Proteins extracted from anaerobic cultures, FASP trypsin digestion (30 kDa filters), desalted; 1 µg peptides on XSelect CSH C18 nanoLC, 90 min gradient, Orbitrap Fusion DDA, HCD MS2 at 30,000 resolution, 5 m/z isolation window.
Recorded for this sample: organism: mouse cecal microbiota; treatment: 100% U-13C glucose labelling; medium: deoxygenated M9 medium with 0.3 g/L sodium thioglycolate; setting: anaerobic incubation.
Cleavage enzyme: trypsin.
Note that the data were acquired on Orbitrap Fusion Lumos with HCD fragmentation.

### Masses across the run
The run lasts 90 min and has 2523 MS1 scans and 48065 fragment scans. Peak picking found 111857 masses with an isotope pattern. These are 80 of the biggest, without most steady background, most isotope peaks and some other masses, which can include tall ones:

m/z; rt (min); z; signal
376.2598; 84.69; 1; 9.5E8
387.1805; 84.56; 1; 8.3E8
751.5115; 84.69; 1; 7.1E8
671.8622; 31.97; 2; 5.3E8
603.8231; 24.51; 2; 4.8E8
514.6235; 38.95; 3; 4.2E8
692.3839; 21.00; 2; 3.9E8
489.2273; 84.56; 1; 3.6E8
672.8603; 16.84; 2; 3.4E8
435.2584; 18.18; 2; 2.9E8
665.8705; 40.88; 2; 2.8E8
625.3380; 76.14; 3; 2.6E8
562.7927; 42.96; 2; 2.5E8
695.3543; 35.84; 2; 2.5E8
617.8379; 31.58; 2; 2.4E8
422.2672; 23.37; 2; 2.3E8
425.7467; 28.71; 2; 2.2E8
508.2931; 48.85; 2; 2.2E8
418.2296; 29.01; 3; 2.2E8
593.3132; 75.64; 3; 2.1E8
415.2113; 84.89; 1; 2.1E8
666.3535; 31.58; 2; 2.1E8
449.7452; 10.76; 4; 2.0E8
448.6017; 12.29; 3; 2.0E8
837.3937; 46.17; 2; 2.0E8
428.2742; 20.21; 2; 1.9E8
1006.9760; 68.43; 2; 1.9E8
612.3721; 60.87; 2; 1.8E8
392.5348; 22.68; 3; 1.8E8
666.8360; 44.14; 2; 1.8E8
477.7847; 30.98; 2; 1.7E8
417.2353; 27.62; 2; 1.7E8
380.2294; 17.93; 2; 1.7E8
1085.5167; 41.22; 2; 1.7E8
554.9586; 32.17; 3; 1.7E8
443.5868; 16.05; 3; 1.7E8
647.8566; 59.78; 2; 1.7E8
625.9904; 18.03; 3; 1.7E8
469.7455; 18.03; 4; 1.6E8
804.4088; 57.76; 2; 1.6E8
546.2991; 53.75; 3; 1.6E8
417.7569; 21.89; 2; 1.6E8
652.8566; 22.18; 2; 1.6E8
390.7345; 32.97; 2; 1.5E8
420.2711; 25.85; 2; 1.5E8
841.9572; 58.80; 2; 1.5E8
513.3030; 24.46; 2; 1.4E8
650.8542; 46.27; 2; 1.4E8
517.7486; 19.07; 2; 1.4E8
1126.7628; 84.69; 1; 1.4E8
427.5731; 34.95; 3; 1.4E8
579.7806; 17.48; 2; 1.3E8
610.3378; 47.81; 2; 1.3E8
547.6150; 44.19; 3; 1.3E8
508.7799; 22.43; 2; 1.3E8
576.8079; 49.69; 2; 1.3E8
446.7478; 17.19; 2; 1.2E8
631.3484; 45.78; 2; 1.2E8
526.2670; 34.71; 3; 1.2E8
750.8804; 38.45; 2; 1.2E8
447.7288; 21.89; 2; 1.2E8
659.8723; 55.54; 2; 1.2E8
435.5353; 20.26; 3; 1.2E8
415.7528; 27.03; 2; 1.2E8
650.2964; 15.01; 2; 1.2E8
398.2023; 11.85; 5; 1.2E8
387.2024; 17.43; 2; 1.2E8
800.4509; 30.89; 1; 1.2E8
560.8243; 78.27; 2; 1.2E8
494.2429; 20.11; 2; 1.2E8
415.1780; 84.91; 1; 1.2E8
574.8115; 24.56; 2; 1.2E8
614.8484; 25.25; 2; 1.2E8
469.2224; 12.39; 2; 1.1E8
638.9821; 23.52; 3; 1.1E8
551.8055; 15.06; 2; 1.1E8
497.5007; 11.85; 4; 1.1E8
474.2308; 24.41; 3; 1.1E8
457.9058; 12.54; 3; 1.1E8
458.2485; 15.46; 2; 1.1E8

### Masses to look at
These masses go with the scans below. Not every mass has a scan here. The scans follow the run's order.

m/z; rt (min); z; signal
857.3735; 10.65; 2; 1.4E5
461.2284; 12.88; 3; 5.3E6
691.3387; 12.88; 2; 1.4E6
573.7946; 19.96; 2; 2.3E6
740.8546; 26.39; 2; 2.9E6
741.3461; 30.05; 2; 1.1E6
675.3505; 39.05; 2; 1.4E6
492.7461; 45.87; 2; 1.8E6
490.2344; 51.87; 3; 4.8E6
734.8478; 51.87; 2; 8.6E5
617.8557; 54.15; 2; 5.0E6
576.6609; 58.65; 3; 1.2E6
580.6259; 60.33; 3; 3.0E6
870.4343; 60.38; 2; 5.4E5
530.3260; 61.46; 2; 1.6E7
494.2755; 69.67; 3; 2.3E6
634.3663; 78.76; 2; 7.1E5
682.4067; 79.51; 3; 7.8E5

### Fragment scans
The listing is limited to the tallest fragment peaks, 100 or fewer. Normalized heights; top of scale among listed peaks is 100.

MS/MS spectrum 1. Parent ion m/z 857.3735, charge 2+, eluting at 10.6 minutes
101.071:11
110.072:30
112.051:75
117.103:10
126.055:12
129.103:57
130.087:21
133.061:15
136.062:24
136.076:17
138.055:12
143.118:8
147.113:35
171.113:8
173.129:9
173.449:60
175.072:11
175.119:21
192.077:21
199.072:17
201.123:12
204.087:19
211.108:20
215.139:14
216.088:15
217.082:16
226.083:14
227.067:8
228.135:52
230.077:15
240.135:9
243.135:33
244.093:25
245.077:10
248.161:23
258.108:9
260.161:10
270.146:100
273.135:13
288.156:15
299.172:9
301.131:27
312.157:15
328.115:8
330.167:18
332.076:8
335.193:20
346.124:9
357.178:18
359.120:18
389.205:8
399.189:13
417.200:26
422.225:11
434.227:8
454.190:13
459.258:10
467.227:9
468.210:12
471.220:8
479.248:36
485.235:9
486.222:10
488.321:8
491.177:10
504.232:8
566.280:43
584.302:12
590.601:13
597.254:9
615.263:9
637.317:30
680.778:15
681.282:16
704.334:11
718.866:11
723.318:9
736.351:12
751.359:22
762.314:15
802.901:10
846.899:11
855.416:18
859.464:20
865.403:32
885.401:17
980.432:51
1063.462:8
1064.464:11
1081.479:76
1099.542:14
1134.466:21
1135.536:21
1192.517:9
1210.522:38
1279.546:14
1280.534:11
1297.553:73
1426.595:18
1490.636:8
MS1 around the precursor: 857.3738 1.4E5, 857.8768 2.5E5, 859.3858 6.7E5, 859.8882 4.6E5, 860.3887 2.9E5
What each peak is: no ion series assigned
Match: unassigned

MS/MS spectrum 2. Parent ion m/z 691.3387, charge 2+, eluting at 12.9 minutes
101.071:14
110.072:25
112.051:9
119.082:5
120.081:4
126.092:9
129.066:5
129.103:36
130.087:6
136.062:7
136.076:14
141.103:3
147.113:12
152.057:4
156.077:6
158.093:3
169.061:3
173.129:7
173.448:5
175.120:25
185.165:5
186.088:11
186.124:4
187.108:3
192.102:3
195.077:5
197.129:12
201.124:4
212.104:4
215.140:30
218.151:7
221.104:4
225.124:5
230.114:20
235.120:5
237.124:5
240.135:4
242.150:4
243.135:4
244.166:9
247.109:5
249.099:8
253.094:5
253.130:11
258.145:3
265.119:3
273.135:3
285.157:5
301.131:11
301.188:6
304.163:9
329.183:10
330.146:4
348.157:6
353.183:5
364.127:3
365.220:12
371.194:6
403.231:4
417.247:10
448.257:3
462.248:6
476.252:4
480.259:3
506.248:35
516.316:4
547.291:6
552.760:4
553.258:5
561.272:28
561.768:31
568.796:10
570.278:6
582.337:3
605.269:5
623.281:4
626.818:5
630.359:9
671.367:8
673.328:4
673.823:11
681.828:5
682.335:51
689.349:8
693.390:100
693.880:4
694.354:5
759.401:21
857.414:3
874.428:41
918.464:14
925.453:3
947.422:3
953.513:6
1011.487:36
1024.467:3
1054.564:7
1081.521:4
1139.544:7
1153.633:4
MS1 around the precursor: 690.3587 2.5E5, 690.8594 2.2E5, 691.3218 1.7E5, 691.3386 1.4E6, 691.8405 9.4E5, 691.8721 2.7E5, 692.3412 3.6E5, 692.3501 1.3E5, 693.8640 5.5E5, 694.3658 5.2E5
What each peak is: Imm-Q 101.071 | Imm-H 110.072 | y1-NH3 158.093 | y1 175.120 | a2 215.140 | b2-H2O 225.124 | IQ internal 242.150 | b2 243.135 | HD internal 253.094 | y2 304.163 | b3-H2O 353.183 | b3 371.194 | y3 417.247 | y8^2 506.248 | y4 516.316 | y9-H2O^2 561.272 | y9-NH3^2 561.768 | y9^2 570.278 | b5-H2O 605.269 | b5 623.281 | y10^2 626.818 | y5 630.359 | parent-H2O^2 682.335 | y6 759.401 | y7 874.428 | b8-H2O 947.422 | y8 1011.487 | y9 1139.544
Match: EIQHDENVIER
ID confidence: secure
Alternative assignments: n/a

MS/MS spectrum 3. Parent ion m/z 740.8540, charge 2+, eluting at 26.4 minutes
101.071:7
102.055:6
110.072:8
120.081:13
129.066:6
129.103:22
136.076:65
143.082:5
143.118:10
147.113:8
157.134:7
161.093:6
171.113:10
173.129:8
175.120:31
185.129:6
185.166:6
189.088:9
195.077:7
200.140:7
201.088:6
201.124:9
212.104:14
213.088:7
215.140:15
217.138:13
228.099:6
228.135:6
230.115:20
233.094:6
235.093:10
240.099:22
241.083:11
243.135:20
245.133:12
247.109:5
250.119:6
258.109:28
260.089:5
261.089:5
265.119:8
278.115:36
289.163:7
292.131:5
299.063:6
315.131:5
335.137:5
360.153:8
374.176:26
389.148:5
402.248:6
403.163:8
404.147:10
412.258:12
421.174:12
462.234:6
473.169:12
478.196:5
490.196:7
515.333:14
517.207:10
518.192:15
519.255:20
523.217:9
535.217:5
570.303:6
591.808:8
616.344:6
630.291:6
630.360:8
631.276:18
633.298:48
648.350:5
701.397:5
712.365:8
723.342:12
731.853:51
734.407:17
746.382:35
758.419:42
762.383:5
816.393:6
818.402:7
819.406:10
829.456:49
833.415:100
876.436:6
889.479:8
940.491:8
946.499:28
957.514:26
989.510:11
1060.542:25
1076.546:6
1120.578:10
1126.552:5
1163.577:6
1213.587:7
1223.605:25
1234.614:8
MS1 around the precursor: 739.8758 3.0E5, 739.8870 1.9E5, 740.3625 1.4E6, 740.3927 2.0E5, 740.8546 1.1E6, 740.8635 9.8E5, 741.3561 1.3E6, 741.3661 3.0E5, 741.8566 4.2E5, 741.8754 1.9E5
What each peak is: a1 101.071 | Imm-E 102.055 | Imm-Y 136.076 | LS-CO internal 173.129 | y1 175.120 | NL-CO internal 200.140 | LS internal 201.124 | NL internal 228.135 | a2 230.115 | b2-H2O 240.099 | b2-NH3 241.083 | YN-CO internal 250.119 | b2 258.109 | YN internal 278.115 | b3-H2O 403.163 | b3-NH3 404.147 | b3 421.174 | y4 462.234 | b4-H2O 517.207 | b4-NH3 518.192 | y5 519.255 | b4 535.217 | b5-H2O 630.291 | b5-NH3 631.276 | y6 633.298 | parent-H2O^2 731.853 | y7 746.382 | y8-NH3 816.393 | y8 833.415 | y9 946.499 | y10 1060.542 | y11 1223.605
Match: QEYNLSINGGTER
ID confidence: secure
Alternative assignments: n/a
Further peaks fit a co-eluting peptide: STGNYQAGADLINR, charge 2, m/z 740.36; its peaks: b2 189.088 | y2 289.163 | b4 360.153 | y3 402.248 | y4 515.333 | b5 523.217 | y5 630.360 | y6 701.397 | y7 758.419 | y8 829.456 | y9 957.514 | y10 1120.578

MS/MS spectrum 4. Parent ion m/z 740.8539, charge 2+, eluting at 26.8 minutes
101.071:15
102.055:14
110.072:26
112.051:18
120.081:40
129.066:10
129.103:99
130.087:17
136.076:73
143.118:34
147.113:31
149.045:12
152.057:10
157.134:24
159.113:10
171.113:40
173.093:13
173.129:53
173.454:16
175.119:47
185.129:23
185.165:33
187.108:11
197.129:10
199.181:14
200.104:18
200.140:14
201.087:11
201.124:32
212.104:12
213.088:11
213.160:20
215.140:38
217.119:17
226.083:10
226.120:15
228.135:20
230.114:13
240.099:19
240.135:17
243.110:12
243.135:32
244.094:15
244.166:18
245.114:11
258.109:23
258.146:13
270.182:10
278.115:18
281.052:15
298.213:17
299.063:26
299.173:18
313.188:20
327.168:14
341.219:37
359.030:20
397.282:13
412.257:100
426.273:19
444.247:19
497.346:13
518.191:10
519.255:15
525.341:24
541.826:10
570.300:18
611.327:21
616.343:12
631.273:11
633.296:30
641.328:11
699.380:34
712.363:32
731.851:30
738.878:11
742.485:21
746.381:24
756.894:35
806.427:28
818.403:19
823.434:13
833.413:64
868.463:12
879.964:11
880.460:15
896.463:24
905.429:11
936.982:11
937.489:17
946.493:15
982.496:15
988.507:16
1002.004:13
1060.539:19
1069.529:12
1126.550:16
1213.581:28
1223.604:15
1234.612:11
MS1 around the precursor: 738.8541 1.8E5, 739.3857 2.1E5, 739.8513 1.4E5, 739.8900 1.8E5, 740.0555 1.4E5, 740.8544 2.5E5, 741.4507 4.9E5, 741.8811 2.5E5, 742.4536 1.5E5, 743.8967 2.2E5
The same precursor as scan 3 and at about the same time. Shared peaks include scan 3's y1, y5, y6, y7, y8, y9, y10 and y11.
What each peak is: a1 101.071 | Imm-E 102.055 | Imm-Y 136.076 | y1 175.119 | a2 230.114 | b2-H2O 240.099 | b2 258.109 | b4-NH3 518.191 | y5 519.255 | b5-NH3 631.273 | y6 633.296 | parent-H2O^2 731.851 | y7 746.381 | y8 833.413 | y9 946.493 | y10 1060.539 | y11 1223.604
Match: QEYNLSINGGTER
ID confidence: secure
Alternative assignments: n/a

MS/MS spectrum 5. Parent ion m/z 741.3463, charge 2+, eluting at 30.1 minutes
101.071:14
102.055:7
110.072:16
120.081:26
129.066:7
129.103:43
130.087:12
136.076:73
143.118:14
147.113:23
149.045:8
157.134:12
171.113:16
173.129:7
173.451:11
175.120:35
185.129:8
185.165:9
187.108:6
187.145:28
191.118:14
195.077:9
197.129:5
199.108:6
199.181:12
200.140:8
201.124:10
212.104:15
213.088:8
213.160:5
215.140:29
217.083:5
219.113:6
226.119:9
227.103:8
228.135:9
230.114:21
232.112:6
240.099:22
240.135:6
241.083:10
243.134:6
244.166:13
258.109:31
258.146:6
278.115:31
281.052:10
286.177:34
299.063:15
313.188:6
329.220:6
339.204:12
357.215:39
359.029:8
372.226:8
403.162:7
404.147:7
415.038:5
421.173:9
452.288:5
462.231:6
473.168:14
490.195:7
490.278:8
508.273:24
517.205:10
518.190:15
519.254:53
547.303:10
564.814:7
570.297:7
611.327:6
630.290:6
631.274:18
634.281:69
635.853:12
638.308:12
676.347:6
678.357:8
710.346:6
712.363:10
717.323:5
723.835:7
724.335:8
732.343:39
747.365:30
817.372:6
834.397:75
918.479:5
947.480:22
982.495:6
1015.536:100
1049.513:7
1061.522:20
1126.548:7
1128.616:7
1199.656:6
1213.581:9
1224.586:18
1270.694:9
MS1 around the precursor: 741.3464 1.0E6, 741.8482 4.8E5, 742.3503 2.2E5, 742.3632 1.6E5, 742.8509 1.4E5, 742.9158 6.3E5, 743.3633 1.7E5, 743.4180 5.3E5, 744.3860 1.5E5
Compared with scan 3, this peptide measures about 0.98 Da heavier. The peaks in common include scan 3's b2, b3, y1, y4 and y5. Shifted by that mass: that scan's y6 to 634.281, y7 to 747.365, y8 to 834.397, y9 to 947.480, y10 to 1061.522.
What each peak is: a1 101.071 | Imm-E 102.055 | Imm-Y 136.076 | y1 175.120 | a2 230.114 | b2-H2O 240.099 | b2-NH3 241.083 | b2 258.109 | b3-H2O 403.162 | b3-NH3 404.147 | b3 421.173 | y4 462.231 | b4-H2O 517.205 | b4-NH3 518.190 | y5 519.254 | b5-H2O 630.290 | b5-NH3 631.274 | y6 634.281 | b6-H2O 717.323 | parent-H2O^2 732.343 | y7 747.365 | y8-NH3 817.372 | y8 834.397 | y9 947.480 | y10 1061.522 | y11 1224.586
Match: QEYNLSIN[Deamidated]GGTER
ID confidence: secure
Alternative assignments: n/a

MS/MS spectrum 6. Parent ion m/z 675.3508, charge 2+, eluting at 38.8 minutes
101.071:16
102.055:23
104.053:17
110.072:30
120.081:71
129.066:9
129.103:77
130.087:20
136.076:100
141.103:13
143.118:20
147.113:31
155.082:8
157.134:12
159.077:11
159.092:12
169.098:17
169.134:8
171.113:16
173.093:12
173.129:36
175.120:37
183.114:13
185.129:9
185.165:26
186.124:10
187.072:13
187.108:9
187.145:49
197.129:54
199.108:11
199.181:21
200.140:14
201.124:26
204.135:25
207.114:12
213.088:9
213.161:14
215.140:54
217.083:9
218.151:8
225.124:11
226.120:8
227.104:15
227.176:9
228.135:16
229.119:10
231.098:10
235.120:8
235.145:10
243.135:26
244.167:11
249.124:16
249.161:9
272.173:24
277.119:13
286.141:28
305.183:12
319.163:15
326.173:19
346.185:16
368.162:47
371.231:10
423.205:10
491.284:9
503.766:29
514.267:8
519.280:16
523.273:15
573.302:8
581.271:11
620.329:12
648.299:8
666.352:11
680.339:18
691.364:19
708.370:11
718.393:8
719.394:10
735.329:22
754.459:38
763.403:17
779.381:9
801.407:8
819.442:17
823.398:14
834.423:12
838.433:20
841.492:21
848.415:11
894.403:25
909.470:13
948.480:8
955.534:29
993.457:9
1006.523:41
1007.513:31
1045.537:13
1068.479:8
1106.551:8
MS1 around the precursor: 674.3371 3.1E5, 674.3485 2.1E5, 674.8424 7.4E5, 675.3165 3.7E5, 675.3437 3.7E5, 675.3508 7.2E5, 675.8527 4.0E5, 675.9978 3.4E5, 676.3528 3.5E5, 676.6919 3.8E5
What each peak is: Imm-E 102.055 | Imm-F 120.081 | y1-H2O 129.103 | y1-NH3 130.087 | y1 147.113 | y2-H2O 186.124 | y2-NH3 187.108 | a2 187.145 | b2-H2O 197.129 | y2 204.135 | b2 215.140 | y3 305.183 | b3-H2O 326.173 | y7^2 346.185 | y5 491.284 | y10^2 503.766 | y6 620.329 | parent-H2O^2 666.352 | y7 691.364 | y8 838.433 | y9 909.470 | y10 1006.523
Match: ITEPAFAESVTGK
ID confidence: secure
Alternative assignments: n/a

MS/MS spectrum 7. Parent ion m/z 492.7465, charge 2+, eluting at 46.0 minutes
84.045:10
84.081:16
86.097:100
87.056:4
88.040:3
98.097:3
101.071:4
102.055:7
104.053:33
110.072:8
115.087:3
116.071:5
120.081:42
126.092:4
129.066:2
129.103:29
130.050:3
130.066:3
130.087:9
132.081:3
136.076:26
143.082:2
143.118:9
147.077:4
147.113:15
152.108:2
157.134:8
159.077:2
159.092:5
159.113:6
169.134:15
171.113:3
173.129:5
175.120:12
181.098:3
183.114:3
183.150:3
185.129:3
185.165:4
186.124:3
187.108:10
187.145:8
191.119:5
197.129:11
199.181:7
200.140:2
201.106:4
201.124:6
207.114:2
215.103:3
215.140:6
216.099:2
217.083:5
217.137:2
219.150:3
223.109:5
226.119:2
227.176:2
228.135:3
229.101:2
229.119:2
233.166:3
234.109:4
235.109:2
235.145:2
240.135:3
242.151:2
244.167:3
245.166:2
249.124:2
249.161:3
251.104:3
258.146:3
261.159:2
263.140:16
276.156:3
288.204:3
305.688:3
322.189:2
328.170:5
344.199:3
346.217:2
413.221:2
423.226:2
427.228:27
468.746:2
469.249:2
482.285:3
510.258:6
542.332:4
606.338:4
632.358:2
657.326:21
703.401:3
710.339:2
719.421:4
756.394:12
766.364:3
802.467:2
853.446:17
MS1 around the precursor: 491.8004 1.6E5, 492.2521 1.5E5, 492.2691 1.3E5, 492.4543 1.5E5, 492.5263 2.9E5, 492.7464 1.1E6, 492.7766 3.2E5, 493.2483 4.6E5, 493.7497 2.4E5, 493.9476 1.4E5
What each peak is: Imm-E-H2O 84.045 | Imm-K-NH3 84.081 | Imm-E 102.055 | Imm-M 104.053 | Imm-F 120.081 | y1-H2O 129.103 | y1-NH3 130.087 | y1 147.113 | a2 201.106 | b2 229.101 | y2-H2O 258.146 | y2 276.156 | b3 328.170 | PVF internal 344.199 | y3 423.226 | y7^2 427.228 | y4 510.258 | y5 657.326 | y6 756.394 | y7 853.446
Match: MPVFSFEK
ID confidence: secure
Alternative assignments: n/a

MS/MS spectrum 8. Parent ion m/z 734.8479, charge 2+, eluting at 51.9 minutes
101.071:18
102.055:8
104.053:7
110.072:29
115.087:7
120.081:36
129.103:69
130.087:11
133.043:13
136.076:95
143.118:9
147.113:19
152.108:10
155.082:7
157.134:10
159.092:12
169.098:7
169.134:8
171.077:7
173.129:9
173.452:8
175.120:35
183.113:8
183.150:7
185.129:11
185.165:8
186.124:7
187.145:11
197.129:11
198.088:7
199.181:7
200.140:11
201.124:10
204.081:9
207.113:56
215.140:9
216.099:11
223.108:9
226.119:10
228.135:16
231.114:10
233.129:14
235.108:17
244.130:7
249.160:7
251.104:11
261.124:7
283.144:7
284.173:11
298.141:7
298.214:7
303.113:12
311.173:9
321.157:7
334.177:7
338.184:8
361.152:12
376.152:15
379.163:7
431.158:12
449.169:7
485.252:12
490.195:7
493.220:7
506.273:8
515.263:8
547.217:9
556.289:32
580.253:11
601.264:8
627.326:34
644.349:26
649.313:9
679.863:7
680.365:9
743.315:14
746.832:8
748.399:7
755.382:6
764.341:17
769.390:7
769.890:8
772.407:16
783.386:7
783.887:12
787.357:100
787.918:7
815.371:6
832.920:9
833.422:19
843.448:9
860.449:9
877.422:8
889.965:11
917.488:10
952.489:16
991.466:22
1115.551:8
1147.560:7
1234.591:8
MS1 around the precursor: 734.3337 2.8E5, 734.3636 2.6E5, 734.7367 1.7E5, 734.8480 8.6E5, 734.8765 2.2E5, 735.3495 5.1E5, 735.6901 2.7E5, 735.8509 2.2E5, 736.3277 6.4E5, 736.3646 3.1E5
What each peak is: Imm-M 104.053 | Imm-H 110.072 | Imm-F 120.081 | y1-H2O 129.103 | y1-NH3 130.087 | y1 147.113 | a2 207.113 | b2 235.108 | y2 284.173 | b4-H2O 361.152 | b4 379.163 | y5 649.313 | y6 764.341 | y7 877.422 | y8 991.466 | y10 1147.560 | y11 1234.591
Match: SFSGVNIDSFMHK
ID confidence: secure
Alternative assignments: n/a

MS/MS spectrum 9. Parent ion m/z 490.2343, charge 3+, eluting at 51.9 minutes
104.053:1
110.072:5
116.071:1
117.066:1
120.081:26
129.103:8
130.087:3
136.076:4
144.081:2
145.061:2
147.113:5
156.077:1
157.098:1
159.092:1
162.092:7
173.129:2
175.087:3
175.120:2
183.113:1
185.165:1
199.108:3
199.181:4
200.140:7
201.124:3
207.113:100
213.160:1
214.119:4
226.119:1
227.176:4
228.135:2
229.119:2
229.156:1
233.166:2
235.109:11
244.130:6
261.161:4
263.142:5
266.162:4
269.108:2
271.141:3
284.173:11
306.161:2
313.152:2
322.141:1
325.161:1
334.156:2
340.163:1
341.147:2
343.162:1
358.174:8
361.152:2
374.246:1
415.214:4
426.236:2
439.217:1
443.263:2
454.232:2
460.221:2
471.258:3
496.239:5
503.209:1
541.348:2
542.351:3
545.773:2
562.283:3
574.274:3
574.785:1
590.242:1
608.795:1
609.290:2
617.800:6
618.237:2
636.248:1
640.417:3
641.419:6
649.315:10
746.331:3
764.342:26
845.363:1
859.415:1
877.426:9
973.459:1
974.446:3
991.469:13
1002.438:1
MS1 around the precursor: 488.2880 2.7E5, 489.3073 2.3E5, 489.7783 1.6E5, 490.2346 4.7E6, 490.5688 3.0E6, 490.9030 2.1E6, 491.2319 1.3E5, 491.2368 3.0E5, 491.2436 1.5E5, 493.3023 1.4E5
The same neutral mass as scan 8, at another charge and at about the same time. The peaks in common include scan 8's b2, y1, y2, y5, y6, y7 and y8.
What each peak is: Imm-M 104.053 | Imm-H 110.072 | SG-CO internal 117.066 | Imm-F 120.081 | y1-H2O 129.103 | y1-NH3 130.087 | SG internal 145.061 | y1 147.113 | GV internal 157.098 | NI-CO internal 200.140 | ID-CO internal 201.124 | a2 207.113 | VN internal 214.119 | SGV-H2O internal 226.119 | NI internal 228.135 | ID internal 229.119 | b2 235.109 | SGV internal 244.130 | y2-H2O 266.162 | MH internal 269.108 | GVN internal 271.141 | y2 284.173 | b3 322.141 | y5^2 325.161 | NID internal 343.162 | SGVN internal 358.174 | b4-H2O 361.152 | y3 415.214 | y7^2 439.217 | b5-H2O 460.221 | y8^2 496.239 | SFMH internal 503.209 | y9^2 545.773 | y4 562.283 | y11-H2O^2 608.795 | y11-NH3^2 609.290 | y11^2 617.800 | y5 649.315 | y6-H2O 746.331 | y6 764.342 | y7-H2O 859.415 | y7 877.426 | y8-H2O 973.459 | y8-NH3 974.446 | y8 991.469
Match: SFSGVNIDSFMHK
ID confidence: secure
Alternative assignments: n/a

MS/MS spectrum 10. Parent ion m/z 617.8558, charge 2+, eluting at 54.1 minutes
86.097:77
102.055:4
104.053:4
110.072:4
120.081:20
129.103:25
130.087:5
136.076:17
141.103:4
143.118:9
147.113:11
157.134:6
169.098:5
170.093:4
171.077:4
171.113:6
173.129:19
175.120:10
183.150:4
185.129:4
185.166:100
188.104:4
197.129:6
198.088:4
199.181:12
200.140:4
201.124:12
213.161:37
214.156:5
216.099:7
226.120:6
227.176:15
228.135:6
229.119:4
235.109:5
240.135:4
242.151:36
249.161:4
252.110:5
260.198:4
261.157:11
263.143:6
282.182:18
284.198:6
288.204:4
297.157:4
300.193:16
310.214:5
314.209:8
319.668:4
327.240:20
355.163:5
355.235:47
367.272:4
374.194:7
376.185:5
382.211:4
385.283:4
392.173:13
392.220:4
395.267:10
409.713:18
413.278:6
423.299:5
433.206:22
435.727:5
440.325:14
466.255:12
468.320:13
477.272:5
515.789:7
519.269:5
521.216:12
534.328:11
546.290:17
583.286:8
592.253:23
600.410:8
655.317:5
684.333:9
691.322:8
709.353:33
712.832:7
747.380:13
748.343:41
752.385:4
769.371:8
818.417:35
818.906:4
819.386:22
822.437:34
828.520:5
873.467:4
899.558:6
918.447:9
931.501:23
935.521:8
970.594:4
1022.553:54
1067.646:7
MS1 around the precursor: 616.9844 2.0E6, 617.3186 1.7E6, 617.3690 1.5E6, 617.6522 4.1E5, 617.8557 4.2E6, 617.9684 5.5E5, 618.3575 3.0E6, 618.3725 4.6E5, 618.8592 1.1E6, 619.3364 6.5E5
What each peak is: Imm-L/I 86.097 | y1-H2O 129.103 | y1-NH3 130.087 | Imm-Y 136.076 | y1 147.113 | a2 185.166 | b2 213.161 | y2 261.157 | b3-H2O 282.182 | b3 300.193 | SIL internal 314.209 | y3 376.185 | a4 385.283 | b4-H2O 395.267 | b4 413.278 | y4 433.206 | SILY internal 477.272 | y5 546.290 | y6 709.353 | y7 822.437 | y8 935.521 | y9 1022.553
Match: LVSILYIGDNK
ID confidence: secure
Alternative assignments: n/a
Further peaks fit a co-eluting peptide: NHPAVVEAIVAGVAEGC[Carbamidomethyl]R, charge 3, m/z 616.98; its peaks: y1 175.120 | b2 252.110 | y3 392.173 | b5 519.269 | y4 521.216 | y5 592.253 | y6 691.322 | b7 747.380 | y7 748.343 | b8 818.417 | y8 819.386 | y9 918.447 | b9 931.501

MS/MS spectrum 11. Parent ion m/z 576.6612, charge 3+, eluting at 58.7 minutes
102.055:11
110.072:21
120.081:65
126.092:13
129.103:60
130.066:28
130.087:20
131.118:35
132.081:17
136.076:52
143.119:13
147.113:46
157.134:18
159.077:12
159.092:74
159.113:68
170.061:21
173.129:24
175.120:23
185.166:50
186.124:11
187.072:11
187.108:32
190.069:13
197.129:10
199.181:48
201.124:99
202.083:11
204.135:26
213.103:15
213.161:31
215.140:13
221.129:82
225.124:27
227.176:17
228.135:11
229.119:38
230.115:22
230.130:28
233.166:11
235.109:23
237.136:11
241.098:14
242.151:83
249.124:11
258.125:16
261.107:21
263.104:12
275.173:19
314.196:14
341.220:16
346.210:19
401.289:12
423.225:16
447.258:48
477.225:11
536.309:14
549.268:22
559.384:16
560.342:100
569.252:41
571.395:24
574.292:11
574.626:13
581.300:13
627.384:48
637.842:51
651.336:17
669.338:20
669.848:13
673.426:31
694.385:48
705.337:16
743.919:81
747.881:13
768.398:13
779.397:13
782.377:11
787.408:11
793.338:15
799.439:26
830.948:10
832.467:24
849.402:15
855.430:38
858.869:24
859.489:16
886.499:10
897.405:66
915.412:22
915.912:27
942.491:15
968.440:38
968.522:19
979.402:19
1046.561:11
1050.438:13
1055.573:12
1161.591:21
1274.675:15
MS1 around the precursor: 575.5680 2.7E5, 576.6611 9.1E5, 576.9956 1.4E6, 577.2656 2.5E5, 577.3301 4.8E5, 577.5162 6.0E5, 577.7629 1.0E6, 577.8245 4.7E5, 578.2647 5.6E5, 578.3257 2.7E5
What each peak is: y1-H2O 129.103 | y1-NH3 130.087 | y1 147.113 | Imm-W 159.092 | b2-NH3 225.124 | b2 242.151 | b3 341.220 | y10^2 581.300 | y11^2 637.842 | y12^2 694.385 | y13^2 743.919 | y14-NH3^2 799.439 | y7 832.467 | y9 1046.561 | y10 1161.591 | y11 1274.675
Match: LQVILDDVTNKWGVK
ID confidence: probable
Alternative assignments: n/a

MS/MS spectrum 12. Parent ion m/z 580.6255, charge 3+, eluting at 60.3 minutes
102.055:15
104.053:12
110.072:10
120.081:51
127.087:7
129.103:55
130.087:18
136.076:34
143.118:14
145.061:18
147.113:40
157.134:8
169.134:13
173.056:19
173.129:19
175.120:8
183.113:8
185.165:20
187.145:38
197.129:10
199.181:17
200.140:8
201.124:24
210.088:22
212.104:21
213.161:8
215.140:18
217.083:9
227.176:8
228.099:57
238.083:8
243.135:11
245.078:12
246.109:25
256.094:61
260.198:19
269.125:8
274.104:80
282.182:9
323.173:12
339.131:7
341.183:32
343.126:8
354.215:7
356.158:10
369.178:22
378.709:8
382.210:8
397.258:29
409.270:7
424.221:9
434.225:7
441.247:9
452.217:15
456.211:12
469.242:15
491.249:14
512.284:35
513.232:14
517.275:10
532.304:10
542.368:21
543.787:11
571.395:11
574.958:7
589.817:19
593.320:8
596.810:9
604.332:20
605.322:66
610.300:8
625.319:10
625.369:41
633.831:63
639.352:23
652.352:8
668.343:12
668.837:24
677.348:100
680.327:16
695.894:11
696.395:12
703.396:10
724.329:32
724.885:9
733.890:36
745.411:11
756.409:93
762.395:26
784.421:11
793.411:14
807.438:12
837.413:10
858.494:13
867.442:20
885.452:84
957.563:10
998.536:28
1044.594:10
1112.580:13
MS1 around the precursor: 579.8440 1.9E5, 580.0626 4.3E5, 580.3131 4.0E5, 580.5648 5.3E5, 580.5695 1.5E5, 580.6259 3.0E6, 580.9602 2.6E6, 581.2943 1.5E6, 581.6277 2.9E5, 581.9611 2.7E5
What each peak is: Imm-E 102.055 | Imm-M 104.053 | Imm-H 110.072 | y1-H2O 129.103 | y1-NH3 130.087 | a2 145.061 | y1 147.113 | b2 173.056 | LS-CO internal 173.129 | LS-H2O internal 183.113 | TL-CO internal 187.145 | TL-H2O internal 197.129 | LS internal 201.124 | PN internal 212.104 | TL internal 215.140 | LE internal 243.135 | a3 246.109 | b3-H2O 256.094 | y2 260.198 | GPN internal 269.125 | b3 274.104 | SGPN internal 356.158 | b4-H2O 369.178 | y6^2 378.709 | GPNL internal 382.210 | y3 397.258 | y7-H2O^2 434.225 | b5-H2O 456.211 | y4 512.284 | b6-H2O 513.232 | parent-NH3^3 574.958 | y10-NH3^2 596.810 | y10^2 605.322 | y11-NH3^2 625.319 | y5 625.369 | y11^2 633.831 | y12-H2O^2 668.343 | y12-NH3^2 668.837 | y12^2 677.348 | b8-H2O 724.329 | y13-H2O^2 724.885 | y13^2 733.890 | y6 756.409 | y14^2 784.421 | b9-H2O 837.413 | y7-H2O 867.442 | y7 885.452 | y8 998.536 | y9 1112.580
Match: DGTLSGPNLEMLDHLK
ID confidence: secure
Alternative assignments: n/a

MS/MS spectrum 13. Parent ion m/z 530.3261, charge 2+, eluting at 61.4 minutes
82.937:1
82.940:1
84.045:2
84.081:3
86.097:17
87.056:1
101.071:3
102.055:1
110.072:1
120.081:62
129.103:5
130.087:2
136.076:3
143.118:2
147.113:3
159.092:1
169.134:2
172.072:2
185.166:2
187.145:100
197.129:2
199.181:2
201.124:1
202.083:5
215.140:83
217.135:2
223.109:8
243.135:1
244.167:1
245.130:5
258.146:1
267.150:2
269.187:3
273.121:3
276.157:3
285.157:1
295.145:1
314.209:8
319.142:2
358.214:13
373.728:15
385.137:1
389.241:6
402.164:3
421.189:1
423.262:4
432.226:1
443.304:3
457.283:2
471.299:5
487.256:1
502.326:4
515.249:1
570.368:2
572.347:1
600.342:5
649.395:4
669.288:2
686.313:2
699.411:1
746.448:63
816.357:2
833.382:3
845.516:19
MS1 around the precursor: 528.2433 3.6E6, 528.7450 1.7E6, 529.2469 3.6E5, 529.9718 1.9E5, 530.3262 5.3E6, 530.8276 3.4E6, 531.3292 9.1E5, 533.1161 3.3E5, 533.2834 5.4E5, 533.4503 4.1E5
What each peak is: Imm-E-H2O 84.045 | Imm-K-NH3 84.081 | Imm-L/I 86.097 | Imm-E 102.055 | Imm-F 120.081 | y1-H2O 129.103 | y1-NH3 130.087 | y1 147.113 | a2 187.145 | b2-H2O 197.129 | b2 215.140 | PF-CO internal 217.135 | IE internal 243.135 | PF internal 245.130 | y2-H2O 258.146 | y2 276.157 | b3 314.209 | PFL internal 358.214 | y6^2 373.728 | y3 389.241 | y7^2 423.262 | LVPF internal 457.283 | PFLI internal 471.299 | y4 502.326 | PFLIE internal 600.342 | y5 649.395 | y6 746.448 | y7 845.516
Match: TLVPFLIEK
ID confidence: secure
Alternative assignments: n/a

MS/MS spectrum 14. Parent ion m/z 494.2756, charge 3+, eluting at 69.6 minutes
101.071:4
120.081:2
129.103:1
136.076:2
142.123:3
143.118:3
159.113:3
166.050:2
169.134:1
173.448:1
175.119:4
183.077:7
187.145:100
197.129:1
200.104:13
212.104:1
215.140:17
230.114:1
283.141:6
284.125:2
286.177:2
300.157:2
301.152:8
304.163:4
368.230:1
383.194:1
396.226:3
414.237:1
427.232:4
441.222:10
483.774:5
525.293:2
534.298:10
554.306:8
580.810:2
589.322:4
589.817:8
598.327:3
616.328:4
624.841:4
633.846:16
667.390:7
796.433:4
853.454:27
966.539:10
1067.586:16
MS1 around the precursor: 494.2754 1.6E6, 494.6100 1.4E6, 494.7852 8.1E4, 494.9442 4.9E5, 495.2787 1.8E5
What each peak is: Imm-Q 101.071 | y1 175.119 | a2 187.145 | b2-H2O 197.129 | AQ internal 200.104 | QT-H2O internal 212.104 | b2 215.140 | QT internal 230.114 | AQT-H2O internal 283.141 | b3 286.177 | LGE internal 300.157 | AQT internal 301.152 | y2 304.163 | b4-H2O 396.226 | b4 414.237 | y7^2 427.232 | y3 441.222 | y8^2 483.774 | y9-H2O^2 525.293 | y9^2 534.298 | y4 554.306 | y10-NH3^2 589.817 | y10^2 598.327 | y11-H2O^2 624.841 | y11^2 633.846 | y5 667.390 | y6 796.433 | y7 853.454 | y8 966.539 | y9 1067.586
Match: TIAQTLGELLHER
ID confidence: secure
Alternative assignments: n/a

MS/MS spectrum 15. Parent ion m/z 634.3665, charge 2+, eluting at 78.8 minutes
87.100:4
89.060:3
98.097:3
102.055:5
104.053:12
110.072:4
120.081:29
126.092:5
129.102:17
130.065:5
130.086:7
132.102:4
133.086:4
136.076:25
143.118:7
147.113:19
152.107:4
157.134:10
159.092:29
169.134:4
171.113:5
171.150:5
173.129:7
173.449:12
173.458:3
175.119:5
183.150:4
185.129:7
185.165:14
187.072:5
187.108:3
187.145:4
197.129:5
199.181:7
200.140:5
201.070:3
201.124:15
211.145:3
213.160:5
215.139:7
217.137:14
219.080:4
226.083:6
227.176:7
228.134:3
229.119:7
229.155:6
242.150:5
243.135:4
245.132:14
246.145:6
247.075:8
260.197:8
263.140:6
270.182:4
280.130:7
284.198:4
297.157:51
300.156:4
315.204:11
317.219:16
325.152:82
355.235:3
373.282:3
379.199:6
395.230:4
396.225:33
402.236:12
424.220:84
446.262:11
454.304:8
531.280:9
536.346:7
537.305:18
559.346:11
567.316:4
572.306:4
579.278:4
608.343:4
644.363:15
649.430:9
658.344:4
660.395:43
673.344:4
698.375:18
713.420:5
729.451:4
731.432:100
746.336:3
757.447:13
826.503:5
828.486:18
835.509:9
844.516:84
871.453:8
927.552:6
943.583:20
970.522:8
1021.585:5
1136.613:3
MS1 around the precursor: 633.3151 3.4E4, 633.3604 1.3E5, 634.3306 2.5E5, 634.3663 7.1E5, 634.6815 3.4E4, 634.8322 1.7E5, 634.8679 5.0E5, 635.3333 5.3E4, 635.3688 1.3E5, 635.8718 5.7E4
What each peak is: Imm-E 102.055 | y1-H2O 129.102 | y1-NH3 130.086 | GL-CO internal 143.118 | y1 147.113 | LA-CO internal 157.134 | GL internal 171.113 | LA internal 185.129 | VL-CO internal 185.165 | EG internal 187.072 | TI-CO internal 187.145 | TI-H2O internal 197.129 | VL internal 213.160 | TI internal 215.139 | b2 226.083 | IE internal 243.135 | y2 260.197 | VLA internal 284.198 | a3 297.157 | IEG internal 300.156 | y3 317.219 | b3 325.152 | a4 396.225 | b4 424.220 | y4 446.262 | b5 537.305 | y5 559.346 | b6 608.343 | y6 660.395 | y7-H2O 713.420 | y7 731.432 | y8-H2O 826.503 | y8 844.516 | y9 943.583
Match: [Gln->pyro-Glu]-QNVVLATIEGLK
ID confidence: secure
Alternative assignments: n/a

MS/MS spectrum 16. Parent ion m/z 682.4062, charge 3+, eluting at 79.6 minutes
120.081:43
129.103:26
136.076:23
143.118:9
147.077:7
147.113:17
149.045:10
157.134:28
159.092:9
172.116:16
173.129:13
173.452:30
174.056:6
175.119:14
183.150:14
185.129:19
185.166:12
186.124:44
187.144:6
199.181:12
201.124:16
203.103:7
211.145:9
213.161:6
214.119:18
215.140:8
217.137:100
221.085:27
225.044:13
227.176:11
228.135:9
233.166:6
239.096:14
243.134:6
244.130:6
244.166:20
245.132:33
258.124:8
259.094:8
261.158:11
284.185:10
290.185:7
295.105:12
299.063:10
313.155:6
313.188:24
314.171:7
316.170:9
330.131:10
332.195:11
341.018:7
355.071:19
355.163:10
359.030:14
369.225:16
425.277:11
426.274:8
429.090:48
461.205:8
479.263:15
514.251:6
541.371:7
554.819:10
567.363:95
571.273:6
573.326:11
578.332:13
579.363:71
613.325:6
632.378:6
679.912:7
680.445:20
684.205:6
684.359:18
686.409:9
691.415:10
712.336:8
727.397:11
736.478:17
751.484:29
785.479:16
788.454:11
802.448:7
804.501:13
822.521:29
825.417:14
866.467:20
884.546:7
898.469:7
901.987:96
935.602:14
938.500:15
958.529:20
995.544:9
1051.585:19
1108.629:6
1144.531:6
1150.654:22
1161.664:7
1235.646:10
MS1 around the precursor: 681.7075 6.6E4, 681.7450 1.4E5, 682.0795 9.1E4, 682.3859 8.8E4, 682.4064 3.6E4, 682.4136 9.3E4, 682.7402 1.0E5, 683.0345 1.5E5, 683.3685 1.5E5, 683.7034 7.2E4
What each peak is: no ion series assigned
Match: not identified
Several fragments fit a peptide of similar m/z: AIEEAGIPTIIIAALPPVVR, charge 3, m/z 681.74; its peaks: y1 175.119 | b2 185.129 | b3 314.171 | b5 514.251 | y5 567.363 | b6 571.273 | y6 680.445 | b7 684.359 | y7 751.484 | y8 822.521 | y9 935.602 | b10 995.544 | b11 1108.629

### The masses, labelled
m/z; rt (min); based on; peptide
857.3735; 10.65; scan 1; unlabelled
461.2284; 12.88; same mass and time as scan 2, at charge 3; EIQHDENVIER
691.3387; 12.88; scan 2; EIQHDENVIER
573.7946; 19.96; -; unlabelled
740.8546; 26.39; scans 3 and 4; QEYNLSINGGTER
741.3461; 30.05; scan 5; QEYNLSIN[Deamidated]GGTER
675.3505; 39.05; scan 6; ITEPAFAESVTGK
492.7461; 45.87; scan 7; MPVFSFEK
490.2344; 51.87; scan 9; SFSGVNIDSFMHK
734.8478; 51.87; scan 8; SFSGVNIDSFMHK
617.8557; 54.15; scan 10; LVSILYIGDNK
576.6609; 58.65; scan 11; LQVILDDVTNKWGVK
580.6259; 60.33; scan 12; DGTLSGPNLEMLDHLK
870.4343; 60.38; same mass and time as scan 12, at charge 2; DGTLSGPNLEMLDHLK
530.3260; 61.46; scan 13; TLVPFLIEK
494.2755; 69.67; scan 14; TIAQTLGELLHER
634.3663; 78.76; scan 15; [Gln->pyro-Glu]-QNVVLATIEGLK
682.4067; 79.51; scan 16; unlabelled